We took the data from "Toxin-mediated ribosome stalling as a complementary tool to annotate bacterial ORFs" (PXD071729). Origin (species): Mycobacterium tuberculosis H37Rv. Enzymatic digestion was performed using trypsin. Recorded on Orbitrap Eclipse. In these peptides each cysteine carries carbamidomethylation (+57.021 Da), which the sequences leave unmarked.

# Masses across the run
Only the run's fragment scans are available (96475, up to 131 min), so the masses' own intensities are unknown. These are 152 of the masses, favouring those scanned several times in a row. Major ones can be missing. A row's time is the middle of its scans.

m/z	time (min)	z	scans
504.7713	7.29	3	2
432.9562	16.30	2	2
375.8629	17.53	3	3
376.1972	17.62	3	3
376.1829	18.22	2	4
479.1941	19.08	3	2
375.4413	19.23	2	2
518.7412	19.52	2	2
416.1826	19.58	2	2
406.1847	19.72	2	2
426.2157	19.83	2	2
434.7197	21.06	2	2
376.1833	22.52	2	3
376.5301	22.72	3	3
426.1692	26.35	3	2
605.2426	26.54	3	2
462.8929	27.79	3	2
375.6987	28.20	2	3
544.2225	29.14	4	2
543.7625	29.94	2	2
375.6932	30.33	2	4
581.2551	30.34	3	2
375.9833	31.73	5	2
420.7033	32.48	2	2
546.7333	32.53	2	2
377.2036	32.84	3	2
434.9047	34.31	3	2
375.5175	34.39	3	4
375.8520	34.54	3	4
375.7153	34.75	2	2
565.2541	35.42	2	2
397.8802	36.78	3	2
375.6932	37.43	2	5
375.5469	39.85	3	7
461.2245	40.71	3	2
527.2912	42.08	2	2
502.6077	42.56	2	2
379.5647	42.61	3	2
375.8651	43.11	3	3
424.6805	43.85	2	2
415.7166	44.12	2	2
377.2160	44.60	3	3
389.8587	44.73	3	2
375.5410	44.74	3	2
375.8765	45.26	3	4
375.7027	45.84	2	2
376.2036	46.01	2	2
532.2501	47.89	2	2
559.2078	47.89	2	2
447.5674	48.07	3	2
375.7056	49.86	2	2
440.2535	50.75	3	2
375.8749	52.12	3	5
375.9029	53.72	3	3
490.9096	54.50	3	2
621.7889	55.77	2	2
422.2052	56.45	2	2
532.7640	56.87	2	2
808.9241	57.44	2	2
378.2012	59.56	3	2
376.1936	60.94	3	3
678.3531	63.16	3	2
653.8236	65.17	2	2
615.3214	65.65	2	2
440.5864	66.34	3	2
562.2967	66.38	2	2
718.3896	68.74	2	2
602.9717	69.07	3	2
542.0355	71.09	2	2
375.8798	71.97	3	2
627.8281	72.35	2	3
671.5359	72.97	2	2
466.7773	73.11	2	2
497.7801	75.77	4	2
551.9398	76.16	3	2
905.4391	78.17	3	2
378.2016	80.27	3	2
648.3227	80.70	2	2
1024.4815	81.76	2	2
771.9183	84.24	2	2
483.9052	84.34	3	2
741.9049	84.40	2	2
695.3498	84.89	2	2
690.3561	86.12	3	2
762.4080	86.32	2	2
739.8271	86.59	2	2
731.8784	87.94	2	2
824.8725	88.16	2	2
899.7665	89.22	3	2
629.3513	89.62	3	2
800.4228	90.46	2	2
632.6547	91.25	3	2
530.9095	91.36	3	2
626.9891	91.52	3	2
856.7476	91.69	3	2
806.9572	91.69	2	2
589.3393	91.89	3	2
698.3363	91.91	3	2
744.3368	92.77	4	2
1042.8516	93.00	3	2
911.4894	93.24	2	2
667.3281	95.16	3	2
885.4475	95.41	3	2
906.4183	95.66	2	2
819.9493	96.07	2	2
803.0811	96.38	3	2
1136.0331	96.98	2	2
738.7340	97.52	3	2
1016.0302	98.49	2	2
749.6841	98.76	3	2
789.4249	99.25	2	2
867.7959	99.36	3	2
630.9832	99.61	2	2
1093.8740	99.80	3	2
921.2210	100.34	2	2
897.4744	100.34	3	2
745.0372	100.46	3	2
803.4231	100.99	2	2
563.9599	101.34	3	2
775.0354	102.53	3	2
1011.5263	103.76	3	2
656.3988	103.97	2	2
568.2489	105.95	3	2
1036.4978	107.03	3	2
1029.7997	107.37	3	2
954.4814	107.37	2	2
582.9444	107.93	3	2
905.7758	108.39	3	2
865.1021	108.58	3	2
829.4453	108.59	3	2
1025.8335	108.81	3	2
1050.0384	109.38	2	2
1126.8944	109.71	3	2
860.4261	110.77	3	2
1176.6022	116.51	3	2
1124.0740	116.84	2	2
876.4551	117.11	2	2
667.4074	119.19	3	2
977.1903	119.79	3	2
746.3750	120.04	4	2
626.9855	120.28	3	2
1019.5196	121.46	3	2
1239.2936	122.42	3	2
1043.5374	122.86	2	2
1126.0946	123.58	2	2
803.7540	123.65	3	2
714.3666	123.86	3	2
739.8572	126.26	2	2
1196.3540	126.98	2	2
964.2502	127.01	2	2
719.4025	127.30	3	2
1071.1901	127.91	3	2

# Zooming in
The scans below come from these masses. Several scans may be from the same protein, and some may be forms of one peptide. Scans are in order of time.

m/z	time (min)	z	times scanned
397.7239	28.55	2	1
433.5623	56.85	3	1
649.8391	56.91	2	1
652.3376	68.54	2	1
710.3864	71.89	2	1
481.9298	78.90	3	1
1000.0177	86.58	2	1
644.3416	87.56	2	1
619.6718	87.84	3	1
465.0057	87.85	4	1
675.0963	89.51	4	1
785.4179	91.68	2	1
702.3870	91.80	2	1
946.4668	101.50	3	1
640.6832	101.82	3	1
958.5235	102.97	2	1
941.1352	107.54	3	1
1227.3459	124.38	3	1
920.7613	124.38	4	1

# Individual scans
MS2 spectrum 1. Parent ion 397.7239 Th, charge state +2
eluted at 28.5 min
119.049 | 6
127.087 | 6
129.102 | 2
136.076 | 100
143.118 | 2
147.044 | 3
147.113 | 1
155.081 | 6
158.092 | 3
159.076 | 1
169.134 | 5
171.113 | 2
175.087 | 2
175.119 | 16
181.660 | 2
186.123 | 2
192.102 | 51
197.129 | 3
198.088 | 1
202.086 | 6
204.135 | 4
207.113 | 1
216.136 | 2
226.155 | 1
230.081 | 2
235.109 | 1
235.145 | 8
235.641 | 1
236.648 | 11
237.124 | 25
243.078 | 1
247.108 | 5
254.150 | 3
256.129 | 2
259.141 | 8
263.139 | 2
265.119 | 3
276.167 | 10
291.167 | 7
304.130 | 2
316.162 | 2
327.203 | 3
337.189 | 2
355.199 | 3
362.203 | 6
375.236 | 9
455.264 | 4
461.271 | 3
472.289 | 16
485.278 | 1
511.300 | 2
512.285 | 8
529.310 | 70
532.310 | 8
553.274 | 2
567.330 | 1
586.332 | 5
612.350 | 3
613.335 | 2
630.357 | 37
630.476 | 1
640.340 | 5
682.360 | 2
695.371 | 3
Match: VYAVASGK (0.99)
Source protein: Iron-sulfur cluster carrier protein (mrp, P9WJN7)
Fragment assignments: Y immonium (136.076), y6 (532.310), a2 (235.145), y3 (291.167), y4 (362.203), y2 (204.135), y5 (461.271), y7 (695.371), b2 (263.139), b3-H2O (316.162), y1-H2O (129.102), y2-H2O (186.123), y1 (147.113)

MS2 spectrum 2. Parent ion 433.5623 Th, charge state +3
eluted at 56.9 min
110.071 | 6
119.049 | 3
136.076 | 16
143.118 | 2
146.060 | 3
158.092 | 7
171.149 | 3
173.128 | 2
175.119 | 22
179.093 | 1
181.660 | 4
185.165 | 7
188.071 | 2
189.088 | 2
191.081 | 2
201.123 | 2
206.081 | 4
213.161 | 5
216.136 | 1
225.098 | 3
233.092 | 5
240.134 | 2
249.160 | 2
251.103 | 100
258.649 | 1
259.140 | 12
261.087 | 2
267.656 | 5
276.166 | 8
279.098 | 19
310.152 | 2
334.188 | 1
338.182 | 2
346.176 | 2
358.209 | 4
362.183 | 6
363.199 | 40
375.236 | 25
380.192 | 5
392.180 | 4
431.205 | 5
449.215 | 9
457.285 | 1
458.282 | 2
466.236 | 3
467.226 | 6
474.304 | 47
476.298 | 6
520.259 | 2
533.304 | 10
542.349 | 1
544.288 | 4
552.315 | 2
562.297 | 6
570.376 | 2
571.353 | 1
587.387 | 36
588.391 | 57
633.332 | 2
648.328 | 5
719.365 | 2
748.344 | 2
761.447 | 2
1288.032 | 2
Match: ELHSIADGLSTR (0.99)
Source protein: Iron-sulfur cluster carrier protein (mrp, P9WJN7)
Fragment assignments: y3 (363.199), y1 (175.119), y2-NH3 (259.140), y5 (533.304), b4-H2O (449.215), y2 (276.166), y1-NH3 (158.092), b5-H2O (562.297), b4 (467.226), b3-H2O (362.183), H immonium (110.071), b3 (380.192), y6 (648.328), y3-NH3 (346.176), LHS internal (338.182), y7 (719.365), b6-H2O (633.332), y10-NH3^2 (520.259)
Probably co-isolated: DYLVVTR/2 at m/z 433.24, with b2 (279.098), y3 (375.236), b3 (392.180), y4 (474.304), y5 (587.387)

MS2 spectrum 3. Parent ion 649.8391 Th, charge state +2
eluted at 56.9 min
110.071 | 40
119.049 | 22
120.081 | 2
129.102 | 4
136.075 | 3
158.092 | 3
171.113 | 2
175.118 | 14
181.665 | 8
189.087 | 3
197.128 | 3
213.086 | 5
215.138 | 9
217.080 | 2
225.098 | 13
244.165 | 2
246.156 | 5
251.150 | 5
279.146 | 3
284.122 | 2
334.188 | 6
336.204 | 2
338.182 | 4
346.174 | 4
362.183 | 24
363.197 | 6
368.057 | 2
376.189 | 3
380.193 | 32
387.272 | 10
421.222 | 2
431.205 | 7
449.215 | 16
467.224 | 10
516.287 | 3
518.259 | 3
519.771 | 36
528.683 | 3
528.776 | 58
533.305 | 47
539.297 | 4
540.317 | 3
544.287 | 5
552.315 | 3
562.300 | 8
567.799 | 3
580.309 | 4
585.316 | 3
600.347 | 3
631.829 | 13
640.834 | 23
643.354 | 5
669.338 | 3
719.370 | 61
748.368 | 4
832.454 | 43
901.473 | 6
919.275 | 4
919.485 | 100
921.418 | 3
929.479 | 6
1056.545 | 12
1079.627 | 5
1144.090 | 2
Same neutral mass as scan 2, at another charge and at about the same time. Recurring here: that scan's b3, b4, y1, y3, y5 and y7.
Match: ELHSIADGLSTR (0.99)
Source protein: Iron-sulfur cluster carrier protein (mrp, P9WJN7)
Fragment assignments: y9 (919.485), y7 (719.370), y10^2 (528.776), y5 (533.305), y8 (832.454), H immonium (110.071), y10-H2O^2 (519.771), b3 (380.193), b3-H2O (362.183), precursor-H2O^2 (640.834), b4-H2O (449.215), y1 (175.118), HS internal (225.098), y10 (1056.545), b4 (467.224), a2 (215.138), b5-H2O (562.300), y3 (363.197), y9-H2O (901.473), LH internal (251.150), LHS internal (338.182), b5 (580.309), y3-NH3 (346.174), b7-H2O (748.368), ST internal (189.087), y11^2 (585.316), y1-NH3 (158.092), a5 (552.315), GL internal (171.113)

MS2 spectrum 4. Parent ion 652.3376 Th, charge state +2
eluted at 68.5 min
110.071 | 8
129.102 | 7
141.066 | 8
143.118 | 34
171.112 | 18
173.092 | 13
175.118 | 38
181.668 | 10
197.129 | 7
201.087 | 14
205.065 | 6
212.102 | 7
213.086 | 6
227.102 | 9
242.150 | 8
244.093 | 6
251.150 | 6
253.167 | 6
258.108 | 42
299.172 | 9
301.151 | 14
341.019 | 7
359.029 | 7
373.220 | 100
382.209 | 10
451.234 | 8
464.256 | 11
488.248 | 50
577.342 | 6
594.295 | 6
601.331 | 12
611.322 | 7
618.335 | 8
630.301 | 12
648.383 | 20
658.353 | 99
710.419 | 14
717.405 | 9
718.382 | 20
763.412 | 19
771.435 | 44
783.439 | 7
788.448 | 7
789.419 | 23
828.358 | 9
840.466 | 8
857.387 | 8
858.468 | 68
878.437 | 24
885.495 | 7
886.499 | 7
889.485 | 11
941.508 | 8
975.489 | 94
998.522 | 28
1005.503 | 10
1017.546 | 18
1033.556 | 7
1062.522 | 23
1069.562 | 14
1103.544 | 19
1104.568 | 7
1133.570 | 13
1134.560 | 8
Match: GLAGM(+15.99)SLGLDPTR (0.99)
Source protein: Iron-sulfur cluster carrier protein (mrp, P9WJN7)
Fragment assignments: y3 (373.220), y6 (658.353), y8 (858.468), y4 (488.248), y7 (771.435), y1 (175.118), a2 (143.118), y10-CH4SO (998.522), y10 (1062.522), b2 (171.112), y11-CH4SO (1069.562), y11 (1133.570), y5 (601.331), y9 (1005.503), b5-CH4SO (382.209), b4 (299.172), b3 (242.150), y9-CH4SO (941.508), DP internal (213.086), GM(+15.99) internal (205.065)

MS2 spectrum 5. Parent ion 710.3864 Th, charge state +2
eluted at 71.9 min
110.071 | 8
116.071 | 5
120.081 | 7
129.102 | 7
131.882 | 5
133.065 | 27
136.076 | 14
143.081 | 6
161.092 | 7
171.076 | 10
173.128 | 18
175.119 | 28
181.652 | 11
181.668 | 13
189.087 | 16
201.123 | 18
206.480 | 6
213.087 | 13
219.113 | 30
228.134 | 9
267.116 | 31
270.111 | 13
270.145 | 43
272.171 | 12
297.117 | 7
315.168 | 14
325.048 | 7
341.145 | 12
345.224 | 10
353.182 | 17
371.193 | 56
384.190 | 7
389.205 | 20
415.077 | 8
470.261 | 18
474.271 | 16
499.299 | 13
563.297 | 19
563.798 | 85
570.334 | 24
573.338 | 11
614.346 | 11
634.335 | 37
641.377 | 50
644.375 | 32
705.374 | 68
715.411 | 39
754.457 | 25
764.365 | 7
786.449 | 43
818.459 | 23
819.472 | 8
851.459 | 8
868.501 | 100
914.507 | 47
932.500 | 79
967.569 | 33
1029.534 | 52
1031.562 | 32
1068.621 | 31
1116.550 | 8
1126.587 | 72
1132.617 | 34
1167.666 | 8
Match: STVTVNLAAAM(+15.99)AVR (0.99)
Source protein: Iron-sulfur cluster carrier protein (mrp, P9WJN7)
Fragment assignments: y9-CH4SO (868.501), y9 (932.500), y7 (705.374), b4-H2O (371.193), y7-CH4SO (641.377), b3-H2O (270.145), y6 (634.335), y11 (1132.617), y10-CH4SO (967.569), y10 (1031.562), y11-CH4SO (1068.621), y1 (175.119), y8-CH4SO (754.457), y6-CH4SO (570.334), y8 (818.459), b4 (389.205), y5 (563.297), b5-H2O (470.261), b2 (189.087), TVN internal (315.168), y5-CH4SO (499.299), y3 (345.224), b2-H2O (171.076), a2 (161.092)

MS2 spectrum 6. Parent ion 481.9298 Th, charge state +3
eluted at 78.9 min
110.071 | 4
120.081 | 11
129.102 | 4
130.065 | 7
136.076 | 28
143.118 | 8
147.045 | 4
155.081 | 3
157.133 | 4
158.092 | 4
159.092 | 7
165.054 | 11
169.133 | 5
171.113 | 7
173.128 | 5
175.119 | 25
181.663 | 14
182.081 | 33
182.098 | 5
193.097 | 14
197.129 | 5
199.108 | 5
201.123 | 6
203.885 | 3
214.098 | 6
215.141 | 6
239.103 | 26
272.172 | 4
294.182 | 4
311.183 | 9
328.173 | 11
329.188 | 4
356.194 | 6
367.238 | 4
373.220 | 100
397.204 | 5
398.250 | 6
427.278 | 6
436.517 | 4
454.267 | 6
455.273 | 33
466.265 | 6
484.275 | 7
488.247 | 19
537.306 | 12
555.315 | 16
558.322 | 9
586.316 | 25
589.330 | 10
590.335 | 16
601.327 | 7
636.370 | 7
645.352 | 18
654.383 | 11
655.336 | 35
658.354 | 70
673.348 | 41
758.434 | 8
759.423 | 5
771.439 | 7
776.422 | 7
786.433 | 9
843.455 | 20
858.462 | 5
Compared with scan 4, this peptide measures about 140.11 Da heavier. Recurring here: that scan's y1, y3, y4, y5, y6, y7 and y8.
Match: RGLAGMSLGLDPTR (0.99)
Source protein: Iron-sulfur cluster carrier protein (mrp, P9WJN7)
Fragment assignments: y3 (373.220), y6 (658.354), b7 (673.348), b7-H2O (655.336), b5 (455.273), b6 (586.316), y1 (175.119), b9 (843.455), y4 (488.247), a7 (645.352), b7-H2O^2 (328.173), a6 (558.322), b8 (786.433), GL-CO internal (143.118), a8 (758.434), GL internal (171.113), y5 (601.327), y7 (771.439), y3-NH3 (356.194), b4 (398.250), SL internal (201.123), a5 (427.278), PT internal (199.108), SL-CO internal (173.128), y8 (858.462), y1-NH3 (158.092)

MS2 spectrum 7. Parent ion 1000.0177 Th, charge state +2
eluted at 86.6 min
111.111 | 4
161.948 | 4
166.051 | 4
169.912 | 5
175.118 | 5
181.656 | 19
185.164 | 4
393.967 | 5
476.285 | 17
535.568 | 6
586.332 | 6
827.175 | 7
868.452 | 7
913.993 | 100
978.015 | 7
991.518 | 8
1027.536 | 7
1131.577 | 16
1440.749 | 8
Match: GDTREPVIPFAQPDSLTR (0.60); other (0.40)
Source protein: Iron-sulfur cluster carrier protein (mrp, P9WJN7), if the peptide is right
Fragment assignments: y16^2 (913.993), y4 (476.285), y10 (1131.577), b8 (868.452), y1 (175.118)

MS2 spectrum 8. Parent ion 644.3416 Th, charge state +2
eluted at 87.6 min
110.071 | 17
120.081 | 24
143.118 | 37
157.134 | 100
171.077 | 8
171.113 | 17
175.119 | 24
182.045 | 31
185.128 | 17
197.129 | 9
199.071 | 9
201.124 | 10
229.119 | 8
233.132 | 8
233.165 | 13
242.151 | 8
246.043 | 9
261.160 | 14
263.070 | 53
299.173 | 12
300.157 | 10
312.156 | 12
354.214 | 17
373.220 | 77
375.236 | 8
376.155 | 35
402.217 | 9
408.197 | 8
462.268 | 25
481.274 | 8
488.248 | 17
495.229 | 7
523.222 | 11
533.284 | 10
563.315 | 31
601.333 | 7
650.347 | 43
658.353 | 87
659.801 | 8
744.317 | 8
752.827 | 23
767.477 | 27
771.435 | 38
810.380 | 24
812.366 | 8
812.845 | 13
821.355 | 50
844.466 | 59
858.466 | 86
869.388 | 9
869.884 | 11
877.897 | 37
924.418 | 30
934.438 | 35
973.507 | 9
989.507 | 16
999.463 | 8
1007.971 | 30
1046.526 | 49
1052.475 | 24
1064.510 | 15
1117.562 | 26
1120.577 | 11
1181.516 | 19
Relative to scan 4, this peptide measures about 15.99 Da lighter. The peaks in common include scan 4's b4, y1, y3, y4, y5, y6, y7 and y8. Shifted by that mass: scan 4's y9 to 989.507, y10 to 1046.526, y11 to 1117.562.
Match: GLAGMSLGLDPTR (0.99)
Source protein: Iron-sulfur cluster carrier protein (mrp, P9WJN7)
Fragment assignments: y6 (658.353), y8 (858.466), y3 (373.220), y10 (1046.526), y7 (771.435), a2 (143.118), y11 (1117.562), y1 (175.119), b2 (171.113), y4 (488.248), y9 (989.507), b4 (299.173), b3 (242.151), y5 (601.333)
Probably co-isolated: ALDM(+15.99)LFILHADHEQNCSTSTVR/4 at m/z 644.31, with b2 (185.128), b3 (300.157), y3 (375.236), y4 (462.268), y5 (563.315), y6 (650.347), y7 (810.380), y8 (924.418), y9 (1052.475), y10 (1181.516)

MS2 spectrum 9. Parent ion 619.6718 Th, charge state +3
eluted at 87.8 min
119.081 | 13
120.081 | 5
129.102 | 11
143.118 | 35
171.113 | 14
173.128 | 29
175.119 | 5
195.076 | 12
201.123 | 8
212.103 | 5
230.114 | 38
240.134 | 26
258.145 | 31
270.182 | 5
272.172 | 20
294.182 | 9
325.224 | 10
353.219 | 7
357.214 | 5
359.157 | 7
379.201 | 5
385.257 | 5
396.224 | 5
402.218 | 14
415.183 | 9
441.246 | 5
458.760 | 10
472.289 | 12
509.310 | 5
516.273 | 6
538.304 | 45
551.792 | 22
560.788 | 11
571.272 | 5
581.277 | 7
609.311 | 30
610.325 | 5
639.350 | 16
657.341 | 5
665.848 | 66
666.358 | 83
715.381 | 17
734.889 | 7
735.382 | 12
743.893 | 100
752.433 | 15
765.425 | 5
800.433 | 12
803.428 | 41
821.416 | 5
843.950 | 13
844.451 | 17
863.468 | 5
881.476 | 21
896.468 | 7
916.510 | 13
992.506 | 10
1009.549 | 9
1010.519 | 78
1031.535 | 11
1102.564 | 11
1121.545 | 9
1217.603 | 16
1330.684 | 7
Match: GLSIGVLDADIHGHSIPR (0.99)
Source protein: Iron-sulfur cluster carrier protein (mrp, P9WJN7)
Fragment assignments: y14^2 (743.893), y12^2 (665.848), y7 (803.428), a2 (143.118), b3 (258.145), y11^2 (609.311), LS-CO internal (173.128), b3-H2O (240.134), y10^2 (551.792), y2 (272.172), y16^2 M+1 (844.451), y13^2 (715.381), y11 (1217.603), b2 (171.113), y7^2 (402.218), y16^2 (843.950), y8 (916.510), y4 (472.289), y15^2 (800.433), y14-NH3^2 (735.382), y9 (1031.535), y8^2 (458.760), LDAD internal (415.183), LS internal (201.123), y12 (1330.684), b4-H2O (353.219), y14-H2O^2 (734.889), y9^2 (516.273), IGV internal (270.182), b6-H2O (509.310), y3 (385.257), y1 (175.119), SIGV internal (357.214), y12-NH3^2 (657.341)
Probably co-isolated: TQLMVVSFTGR/2 at m/z 619.83, with b2 (230.114), y6 (666.358), y7 (765.425), y8 (896.468), y9 (1009.549)

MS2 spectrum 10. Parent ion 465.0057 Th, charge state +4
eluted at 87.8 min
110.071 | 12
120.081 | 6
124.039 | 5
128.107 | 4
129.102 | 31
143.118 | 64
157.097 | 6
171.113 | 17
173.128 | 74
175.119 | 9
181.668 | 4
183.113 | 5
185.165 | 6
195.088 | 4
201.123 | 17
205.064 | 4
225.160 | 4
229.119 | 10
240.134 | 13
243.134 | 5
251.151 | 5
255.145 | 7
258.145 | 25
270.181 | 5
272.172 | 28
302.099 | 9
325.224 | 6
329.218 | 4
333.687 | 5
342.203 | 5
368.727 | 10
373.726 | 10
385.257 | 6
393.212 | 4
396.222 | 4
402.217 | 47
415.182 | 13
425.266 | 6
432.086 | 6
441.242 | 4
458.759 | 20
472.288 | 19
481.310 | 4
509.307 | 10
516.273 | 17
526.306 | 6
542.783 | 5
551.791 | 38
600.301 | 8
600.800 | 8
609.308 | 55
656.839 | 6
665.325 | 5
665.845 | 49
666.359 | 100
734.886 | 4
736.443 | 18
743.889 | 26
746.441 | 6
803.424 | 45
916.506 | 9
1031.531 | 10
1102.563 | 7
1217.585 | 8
Same neutral mass as scan 9, in a different charge state and at about the same time. Recurring here: scan 9's y8, y8^2, y9, y9^2, y10^2, y11^2, y12^2 and y14^2.
Match: GLSIGVLDADIHGHSIPR (0.99)
Source protein: Iron-sulfur cluster carrier protein (mrp, P9WJN7)
Fragment assignments: y6 (666.359), LS-CO internal (173.128), a2 (143.118), y11^2 (609.308), y12^2 (665.845), y7^2 (402.217), y7 (803.424), y10^2 (551.791), GV-CO internal (129.102), y2 (272.172), y14^2 (743.889), b3 (258.145), y8^2 (458.759), y4 (472.288), LS internal (201.123), b2 (171.113), y9^2 (516.273), b3-H2O (240.134), LDAD internal (415.182), H immonium (110.071), y9 (1031.531), b6-H2O (509.307), LD internal (229.119), DAD internal (302.099), y1 (175.119), y8 (916.506), y11-H2O^2 M+1 (600.800), y11-H2O^2 (600.301), y10 (1102.563), y2-NH3 (255.145), y12-H2O^2 (656.839), GV internal (157.097), y3 (385.257), LS-H2O internal (183.113), y10-H2O^2 (542.783), IH internal (251.151), IGV internal (270.181), y6^2 (333.687), y14-H2O^2 (734.886), HG internal (195.088), y7-H2O^2 (393.212)

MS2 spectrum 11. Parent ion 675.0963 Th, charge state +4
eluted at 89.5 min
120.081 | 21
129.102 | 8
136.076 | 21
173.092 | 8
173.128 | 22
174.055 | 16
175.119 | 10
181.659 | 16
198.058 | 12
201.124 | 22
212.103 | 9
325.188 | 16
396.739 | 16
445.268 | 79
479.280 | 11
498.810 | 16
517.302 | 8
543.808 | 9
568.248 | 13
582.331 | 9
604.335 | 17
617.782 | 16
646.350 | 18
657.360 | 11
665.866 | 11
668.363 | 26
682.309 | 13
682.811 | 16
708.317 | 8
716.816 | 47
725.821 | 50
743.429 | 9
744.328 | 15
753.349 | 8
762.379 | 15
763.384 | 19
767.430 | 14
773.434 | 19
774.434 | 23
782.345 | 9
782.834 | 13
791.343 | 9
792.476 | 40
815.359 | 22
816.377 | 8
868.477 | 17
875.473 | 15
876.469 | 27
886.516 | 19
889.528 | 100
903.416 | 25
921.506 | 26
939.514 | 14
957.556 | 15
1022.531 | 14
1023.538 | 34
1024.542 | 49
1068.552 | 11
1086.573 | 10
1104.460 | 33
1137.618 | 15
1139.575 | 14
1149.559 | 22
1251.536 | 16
Match: M(+15.99)MGTTDRPTQVESMILPPIAHQVK via the M+1 peak (0.50); MM(+15.99)GTTDRPTQVESMILPPIAHQVK via the M+1 peak (0.40)
Source protein: Iron-sulfur cluster carrier protein (mrp, P9WJN7)
Fragment assignments (first sequence): y8 (889.528), y8^2 (445.268), b13^2 (725.821), b13-H2O^2 (716.816), y7 (792.476), b12^2 M+1 (682.811), y7^2 (396.739), b11^2 (617.782), b14-NH3^2 (782.834), b12^2 (682.309), b10^2 (568.248), y5 (582.331), b14^2 (791.343), b14-H2O^2 (782.345), y1-H2O (129.102)

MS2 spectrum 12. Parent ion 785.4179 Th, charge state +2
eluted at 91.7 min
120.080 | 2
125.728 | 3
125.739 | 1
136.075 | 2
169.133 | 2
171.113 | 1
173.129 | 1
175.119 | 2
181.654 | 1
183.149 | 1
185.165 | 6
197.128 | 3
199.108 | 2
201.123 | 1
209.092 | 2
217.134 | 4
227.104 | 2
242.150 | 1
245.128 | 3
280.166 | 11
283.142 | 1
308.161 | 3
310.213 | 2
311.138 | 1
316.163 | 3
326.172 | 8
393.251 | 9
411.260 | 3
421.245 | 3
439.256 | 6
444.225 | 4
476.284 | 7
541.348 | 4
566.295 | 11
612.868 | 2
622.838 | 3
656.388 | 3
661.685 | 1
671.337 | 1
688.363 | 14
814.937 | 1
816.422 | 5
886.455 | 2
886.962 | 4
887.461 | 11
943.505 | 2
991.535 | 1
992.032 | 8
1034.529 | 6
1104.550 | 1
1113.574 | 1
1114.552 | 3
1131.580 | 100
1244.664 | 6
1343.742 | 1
Match: EPVIPFAQPDSLTR (0.99)
Source protein: Iron-sulfur cluster carrier protein (mrp, P9WJN7)
Fragment assignments: y10 (1131.580), y6 (688.363), y8 (887.461), y10^2 (566.295), b3 (326.172), y4 (476.284), b4 (439.256), y11 (1244.664), y9 (1034.529), y7 (816.422), PFAQ internal (444.225), PF-CO internal (217.134), PV internal (197.128), b4-H2O (421.245), y11^2 (622.838), PF internal (245.128), a4 (411.260), y10-NH3 (1114.552), b3-H2O (308.161), b2-H2O (209.092), y1 (175.119), F immonium (120.080), a2 (199.108), PV-CO internal (169.133), PVI internal (310.213), b2 (227.104), SL-CO internal (173.129), SL internal (201.123), y6-NH3 (671.337), y12 (1343.742), y10-H2O (1113.574)

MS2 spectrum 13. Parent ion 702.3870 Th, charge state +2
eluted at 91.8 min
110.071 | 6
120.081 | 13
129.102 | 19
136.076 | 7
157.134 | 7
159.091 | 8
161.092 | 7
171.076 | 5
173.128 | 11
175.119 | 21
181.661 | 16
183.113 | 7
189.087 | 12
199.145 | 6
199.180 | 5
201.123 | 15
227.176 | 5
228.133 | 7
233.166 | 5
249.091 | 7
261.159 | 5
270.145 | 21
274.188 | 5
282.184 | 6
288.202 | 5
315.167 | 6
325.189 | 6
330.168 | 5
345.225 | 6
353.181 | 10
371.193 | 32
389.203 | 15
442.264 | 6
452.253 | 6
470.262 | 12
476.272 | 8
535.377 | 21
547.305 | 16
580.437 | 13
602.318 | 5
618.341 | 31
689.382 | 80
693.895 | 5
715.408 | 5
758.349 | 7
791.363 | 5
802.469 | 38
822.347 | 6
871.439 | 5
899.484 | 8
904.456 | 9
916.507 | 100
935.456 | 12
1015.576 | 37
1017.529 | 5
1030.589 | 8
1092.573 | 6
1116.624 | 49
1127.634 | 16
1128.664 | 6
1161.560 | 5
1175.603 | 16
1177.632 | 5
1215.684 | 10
Compared with scan 5, the neutral mass is about 16.00 Da lighter. Shared peaks include that scan's b2, b4, y1 and y3. Moved by the same mass: that scan's y5 to 547.305, y6 to 618.341, y7 to 689.382, y8 to 802.469, y9 to 916.507.
Match: STVTVNLAAAMAVR (0.99)
Source protein: Iron-sulfur cluster carrier protein (mrp, P9WJN7)
Fragment assignments: y9 (916.507), y7 (689.382), y11 (1116.624), y8 (802.469), y10 (1015.576), b4-H2O (371.193), y6 (618.341), b3-H2O (270.145), y1 (175.119), y5 (547.305), TV internal (201.123), b4 (389.203), b2 (189.087), b5-H2O (470.262), TV-CO internal (173.128), y12 (1215.684), y9-NH3 (899.484), y4 (476.272), TV-H2O internal (183.113), NL internal (228.133), a2 (161.092), y3 (345.225), TVN internal (315.167), b2-H2O (171.076), y2 (274.188), b6 (602.318), b7 (715.408)

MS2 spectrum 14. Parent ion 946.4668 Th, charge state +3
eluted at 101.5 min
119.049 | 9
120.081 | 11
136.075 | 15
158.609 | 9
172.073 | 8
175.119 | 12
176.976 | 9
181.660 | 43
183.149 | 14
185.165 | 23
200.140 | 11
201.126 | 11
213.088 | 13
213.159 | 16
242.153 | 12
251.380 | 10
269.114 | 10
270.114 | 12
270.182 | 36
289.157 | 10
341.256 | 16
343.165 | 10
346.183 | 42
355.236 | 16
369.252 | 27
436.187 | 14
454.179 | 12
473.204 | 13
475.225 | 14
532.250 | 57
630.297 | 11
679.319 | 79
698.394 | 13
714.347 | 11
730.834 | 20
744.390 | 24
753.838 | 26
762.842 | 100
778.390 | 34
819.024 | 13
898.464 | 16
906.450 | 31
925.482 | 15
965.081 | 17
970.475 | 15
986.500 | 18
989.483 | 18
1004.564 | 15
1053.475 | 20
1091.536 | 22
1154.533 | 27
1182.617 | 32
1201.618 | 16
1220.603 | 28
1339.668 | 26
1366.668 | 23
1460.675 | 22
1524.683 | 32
Match: IVGVVENMSGLTLPDGTTM(+15.99)QVFGEGGGR (0.99)
Source protein: Iron-sulfur cluster carrier protein (mrp, P9WJN7)
Fragment assignments: y15^2 (762.842), y7 (679.319), y6 (532.250), y4 (346.183), b3 (270.182), y8 (778.390), y15 (1524.683), b12-H2O (1182.617), y9 (906.450), y11 (1154.533), b4 (369.252), y15-H2O^2 (753.838), a2 (185.165), y15-CH4SO (1460.675), y10 (1053.475), y20-H2O^2 (989.483), b10 (986.500), a4 (341.256), VGVV internal (355.236), b2 (213.159), y5 (475.225), PD internal (213.088), y1 (175.119), F immonium (120.081), VEN internal (343.165), y3 (289.157), GGG internal (172.073)

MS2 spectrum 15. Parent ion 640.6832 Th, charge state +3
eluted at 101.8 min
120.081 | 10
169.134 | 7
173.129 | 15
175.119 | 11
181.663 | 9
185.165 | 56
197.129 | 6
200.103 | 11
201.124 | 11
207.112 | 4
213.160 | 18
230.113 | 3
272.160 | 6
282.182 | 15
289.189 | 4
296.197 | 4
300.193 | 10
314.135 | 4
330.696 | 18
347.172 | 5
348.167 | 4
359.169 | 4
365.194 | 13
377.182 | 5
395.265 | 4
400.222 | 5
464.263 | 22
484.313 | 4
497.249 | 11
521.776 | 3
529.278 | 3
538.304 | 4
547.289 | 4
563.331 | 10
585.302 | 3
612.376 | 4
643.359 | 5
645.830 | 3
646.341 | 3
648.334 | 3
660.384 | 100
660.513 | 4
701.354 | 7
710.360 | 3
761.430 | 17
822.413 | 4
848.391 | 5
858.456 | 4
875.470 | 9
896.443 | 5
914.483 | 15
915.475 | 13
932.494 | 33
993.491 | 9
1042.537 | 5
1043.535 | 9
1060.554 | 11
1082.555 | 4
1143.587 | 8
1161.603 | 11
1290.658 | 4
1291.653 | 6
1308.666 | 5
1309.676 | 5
Match: VISIAQFTQGNTPVVW(+3.99)R (0.90)
Source protein: Iron-sulfur cluster carrier protein (mrp, P9WJN7)
Fragment assignments: y5 (660.384), a2 (185.165), y8 (932.494), y3 (464.263), y5^2 (330.696), b2 (213.160), y6 (761.430), IS-CO internal (173.129), y8-H2O (914.483), b3-H2O (282.182), y8-NH3 (915.475), y2 (365.194), y1 (175.119), IS internal (201.124), y9 (1060.554), AQ internal (200.103), y10 (1161.603), F immonium (120.081), b3 (300.193), y4 (563.331), y9-NH3 (1043.535), y7 (875.470), y10-H2O (1143.587), PV-CO internal (169.134), y11-NH3 (1291.653), SIA internal (272.160), PV internal (197.129), SIAQ internal (400.222), QFT internal (377.182), y9-H2O (1042.537), AQF internal (347.172), y11 M+1 (1309.676), y5-NH3 (643.359), y11 (1308.666), b5 (484.313), y2-NH3 (348.167), PVV internal (296.197), b4-H2O (395.265), y11-H2O (1290.658), y7-NH3 (858.456), b6 (612.376), QFT-H2O internal (359.169), y12-NH3^2 (710.360), TQ internal (230.113), y11-H2O^2 (645.830), y9-H2O^2 (521.776)

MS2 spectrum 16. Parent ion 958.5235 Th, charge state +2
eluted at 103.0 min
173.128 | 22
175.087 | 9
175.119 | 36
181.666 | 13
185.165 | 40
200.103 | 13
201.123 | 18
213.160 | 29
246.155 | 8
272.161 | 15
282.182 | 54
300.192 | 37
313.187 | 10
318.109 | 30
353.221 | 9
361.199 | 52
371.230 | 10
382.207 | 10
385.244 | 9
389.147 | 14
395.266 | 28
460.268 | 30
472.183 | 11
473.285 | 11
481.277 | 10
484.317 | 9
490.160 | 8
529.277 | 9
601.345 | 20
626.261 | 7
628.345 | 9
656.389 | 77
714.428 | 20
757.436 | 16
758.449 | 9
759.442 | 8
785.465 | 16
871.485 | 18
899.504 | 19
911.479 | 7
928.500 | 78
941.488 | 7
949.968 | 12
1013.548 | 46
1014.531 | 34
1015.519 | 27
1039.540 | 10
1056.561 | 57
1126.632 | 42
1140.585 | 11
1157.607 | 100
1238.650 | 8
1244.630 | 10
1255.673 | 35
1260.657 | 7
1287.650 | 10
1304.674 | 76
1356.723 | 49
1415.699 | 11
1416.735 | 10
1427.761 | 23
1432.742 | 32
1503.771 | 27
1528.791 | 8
Relative to scan 15, the neutral mass is about 4.00 Da lighter. Shared peaks include that scan's b2, b3, b5 and y1. Shifted by that mass: scan 15's y2 to 361.199, y3 to 460.268, y5 to 656.389, y6 to 757.436, y7 to 871.485.
Match: VISIAQFTQGNTPVVWR (0.99)
Source protein: Iron-sulfur cluster carrier protein (mrp, P9WJN7)
Fragment assignments: y10 (1157.607), y8 (928.500), y5 (656.389), y11 (1304.674), y9 (1056.561), b3-H2O (282.182), y2 (361.199), a2 (185.165), b3 (300.192), y1 (175.119), y12 (1432.742), y3 (460.268), b2 (213.160), b4-H2O (395.266), y13 (1503.771), IS-CO internal (173.128), IS internal (201.123), y7 (871.485), y6 (757.436), SIA internal (272.161), AQ internal (200.103), y12-NH3 (1415.699), y10-NH3 (1140.585), y11-NH3 (1287.650), y9-NH3 (1039.540), IAQ internal (313.187), ISIA internal (385.244), b5 (484.317), b7 (759.442), b12 (1260.657), y8-NH3 (911.479)

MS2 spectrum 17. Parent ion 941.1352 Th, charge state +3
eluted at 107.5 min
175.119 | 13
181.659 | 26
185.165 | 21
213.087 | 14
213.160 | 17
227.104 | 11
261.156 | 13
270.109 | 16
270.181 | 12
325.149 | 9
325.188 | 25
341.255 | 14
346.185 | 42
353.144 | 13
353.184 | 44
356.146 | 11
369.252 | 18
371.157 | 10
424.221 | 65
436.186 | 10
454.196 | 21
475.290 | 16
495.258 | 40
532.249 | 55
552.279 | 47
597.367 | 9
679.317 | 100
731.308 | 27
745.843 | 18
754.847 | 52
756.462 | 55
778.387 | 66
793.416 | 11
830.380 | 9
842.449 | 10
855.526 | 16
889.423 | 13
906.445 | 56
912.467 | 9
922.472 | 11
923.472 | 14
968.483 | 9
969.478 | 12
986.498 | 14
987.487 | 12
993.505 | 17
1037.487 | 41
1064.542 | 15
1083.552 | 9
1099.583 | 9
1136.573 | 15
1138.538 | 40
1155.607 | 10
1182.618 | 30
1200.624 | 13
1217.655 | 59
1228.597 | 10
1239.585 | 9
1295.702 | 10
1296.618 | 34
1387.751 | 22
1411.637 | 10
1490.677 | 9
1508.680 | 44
Relative to scan 14, the neutral mass is about 15.99 Da lighter. The peaks in common include that scan's b4, b10, y1, y4, y6, y7, y8 and y9. Moved by the same mass, divided by the ion's charge: scan 14's y10 to 1037.487, y11 to 1138.538, y15 to 1508.680, y15^2 to 754.847.
Match: IVGVVENMSGLTLPDGTTMQVFGEGGGR (0.99)
Source protein: Iron-sulfur cluster carrier protein (mrp, P9WJN7)
Fragment assignments: y7 (679.317), y8 (778.387), y9 (906.445), y6 (532.249), y15^2 (754.847), y15 (1508.680), y4 (346.185), y10 (1037.487), y11 (1138.538), y13 (1296.618), b12-H2O (1182.618), a2 (185.165), y15-H2O^2 (745.843), b4 (369.252), b2 (213.160), PDG internal (270.109), a4 (341.255), b10 (986.498), PD internal (213.087), y1 (175.119), y9-NH3 (889.423), b12 (1200.624), b3 (270.181), b10-NH3 (969.478), PDGT internal (371.157), b8 (842.449), b13-H2O (1295.702), y14 (1411.637), b10-H2O (968.483), y15-H2O (1490.677), b11 (1099.583), y12 (1239.585), b6 (597.367)

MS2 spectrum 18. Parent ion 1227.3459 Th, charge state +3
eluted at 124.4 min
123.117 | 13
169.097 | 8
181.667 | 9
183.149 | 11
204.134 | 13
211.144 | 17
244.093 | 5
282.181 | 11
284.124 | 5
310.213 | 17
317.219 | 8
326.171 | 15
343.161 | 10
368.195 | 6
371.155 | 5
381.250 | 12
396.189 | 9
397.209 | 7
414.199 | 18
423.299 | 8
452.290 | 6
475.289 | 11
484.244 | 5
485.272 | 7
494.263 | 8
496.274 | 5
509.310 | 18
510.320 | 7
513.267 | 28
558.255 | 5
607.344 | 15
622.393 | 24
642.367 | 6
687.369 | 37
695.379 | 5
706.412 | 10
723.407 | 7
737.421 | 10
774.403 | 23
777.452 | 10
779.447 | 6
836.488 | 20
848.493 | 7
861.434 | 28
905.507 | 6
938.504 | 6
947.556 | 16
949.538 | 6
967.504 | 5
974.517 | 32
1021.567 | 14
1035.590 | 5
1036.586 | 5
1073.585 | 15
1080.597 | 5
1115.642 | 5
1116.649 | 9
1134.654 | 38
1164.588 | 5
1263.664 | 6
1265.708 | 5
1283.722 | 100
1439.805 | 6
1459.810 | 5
Match: AVGADVPLLGQIPLDPALVAAGDSGVPLVLSSPDSAIGK (0.90)
Source protein: Iron-sulfur cluster carrier protein (mrp, P9WJN7)
Fragment assignments: y13 (1283.722), b12 (1134.654), y7 (687.369), y10 (974.517), b6 (513.267), y9 (861.434), PLLGQI internal (622.393), y8 (774.403), b9 (836.488), PLLGQ internal (509.310), b5 (414.199), VPL internal (310.213), PL internal (211.144), y11 (1073.585), PLD internal (326.171), PLDPAL internal (607.344), b11 (1021.567), y2 (204.134), PLLG internal (381.250), y5 (475.289), PL-CO internal (183.149), PAL internal (282.181), VGAD internal (343.161), b5-H2O (396.189), b12-H2O (1116.649), PLDPA internal (494.263), VPLL internal (423.299), PA internal (169.097), y3 (317.219), a6 (485.272), b8 (723.407), LDPA internal (397.209), y13^2 (642.367), QIPL internal (452.290), y15 (1439.805), y13-H2O (1265.708), PDSAI internal (484.244), GAD internal (244.093), PDSA internal (371.155), DPA internal (284.124), b15 (1459.810)

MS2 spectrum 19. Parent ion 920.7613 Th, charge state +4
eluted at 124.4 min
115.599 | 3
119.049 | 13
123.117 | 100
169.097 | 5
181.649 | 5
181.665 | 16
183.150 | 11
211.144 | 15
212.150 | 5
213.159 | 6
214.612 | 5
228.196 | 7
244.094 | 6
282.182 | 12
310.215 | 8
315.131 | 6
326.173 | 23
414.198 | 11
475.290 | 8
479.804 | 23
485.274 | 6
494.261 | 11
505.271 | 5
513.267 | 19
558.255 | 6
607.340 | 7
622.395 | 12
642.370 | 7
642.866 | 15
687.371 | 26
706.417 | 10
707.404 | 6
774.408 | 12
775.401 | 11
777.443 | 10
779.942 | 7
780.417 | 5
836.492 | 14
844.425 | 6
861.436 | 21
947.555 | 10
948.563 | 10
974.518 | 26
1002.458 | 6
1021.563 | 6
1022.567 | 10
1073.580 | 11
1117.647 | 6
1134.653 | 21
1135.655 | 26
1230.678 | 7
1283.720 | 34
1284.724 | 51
The same neutral mass as scan 18, in a different charge state and at about the same time. Recurring here: scan 18's y5, y7, y8, y9, y10, y11, y13 and y13^2.
Match: AVGADVPLLGQIPLDPALVAAGDSGVPLVLSSPDSAIGK (0.90)
Source protein: Iron-sulfur cluster carrier protein (mrp, P9WJN7)
Fragment assignments: y13 M+1 (1284.724), y13 (1283.720), y10 (974.518), y7 (687.371), b12 M+1 (1135.655), PLD internal (326.173), b12 (1134.653), y9 (861.436), b6 (513.267), b9 (836.492), y8 (774.408), PLLGQI internal (622.395), PAL internal (282.182), PLDPA internal (494.261), y11 (1073.580), b5 (414.198), y5 (475.290), VPL internal (310.215), y13^2 (642.370), GAD internal (244.094), AAGD internal (315.131), b11 (1021.563), b12-NH3 (1117.647), a6 (485.274)

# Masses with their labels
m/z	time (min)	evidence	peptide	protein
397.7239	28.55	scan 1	VYAVASGK	mrp
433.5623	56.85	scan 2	ELHSIADGLSTR	mrp
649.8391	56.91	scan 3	ELHSIADGLSTR	mrp
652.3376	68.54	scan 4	GLAGM(+15.99)SLGLDPTR	mrp
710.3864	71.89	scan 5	STVTVNLAAAM(+15.99)AVR	mrp
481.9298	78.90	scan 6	RGLAGMSLGLDPTR	mrp
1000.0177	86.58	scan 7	GDTREPVIPFAQPDSLTR (uncertain)	mrp, if the peptide is right
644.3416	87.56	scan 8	GLAGMSLGLDPTR	mrp
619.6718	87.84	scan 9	GLSIGVLDADIHGHSIPR	mrp
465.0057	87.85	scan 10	GLSIGVLDADIHGHSIPR	mrp
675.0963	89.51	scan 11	M(+15.99)MGTTDRPTQVESMILPPIAHQVK via the M+1 peak (site uncertain)	mrp
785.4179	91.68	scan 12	EPVIPFAQPDSLTR	mrp
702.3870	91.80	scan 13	STVTVNLAAAMAVR	mrp
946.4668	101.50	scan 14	IVGVVENMSGLTLPDGTTM(+15.99)QVFGEGGGR	mrp
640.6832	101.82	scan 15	VISIAQFTQGNTPVVW(+3.99)R	mrp
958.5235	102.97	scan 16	VISIAQFTQGNTPVVWR	mrp
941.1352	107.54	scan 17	IVGVVENMSGLTLPDGTTMQVFGEGGGR	mrp
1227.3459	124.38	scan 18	AVGADVPLLGQIPLDPALVAAGDSGVPLVLSSPDSAIGK	mrp
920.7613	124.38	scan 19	AVGADVPLLGQIPLDPALVAAGDSGVPLVLSSPDSAIGK	mrp

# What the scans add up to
- Scans 1, 2, 3, 4, 5, 6, 8, 9, 10, 11, 12, 13, 14, 15, 16, 17, 18 and 19: 11 peptides of Iron-sulfur cluster carrier protein (mrp, P9WJN7). These scans cover residues 105-126, 132-204, 279-306, 315-365 and 367-380 of its 381 residues. Scan 7 may belong here too.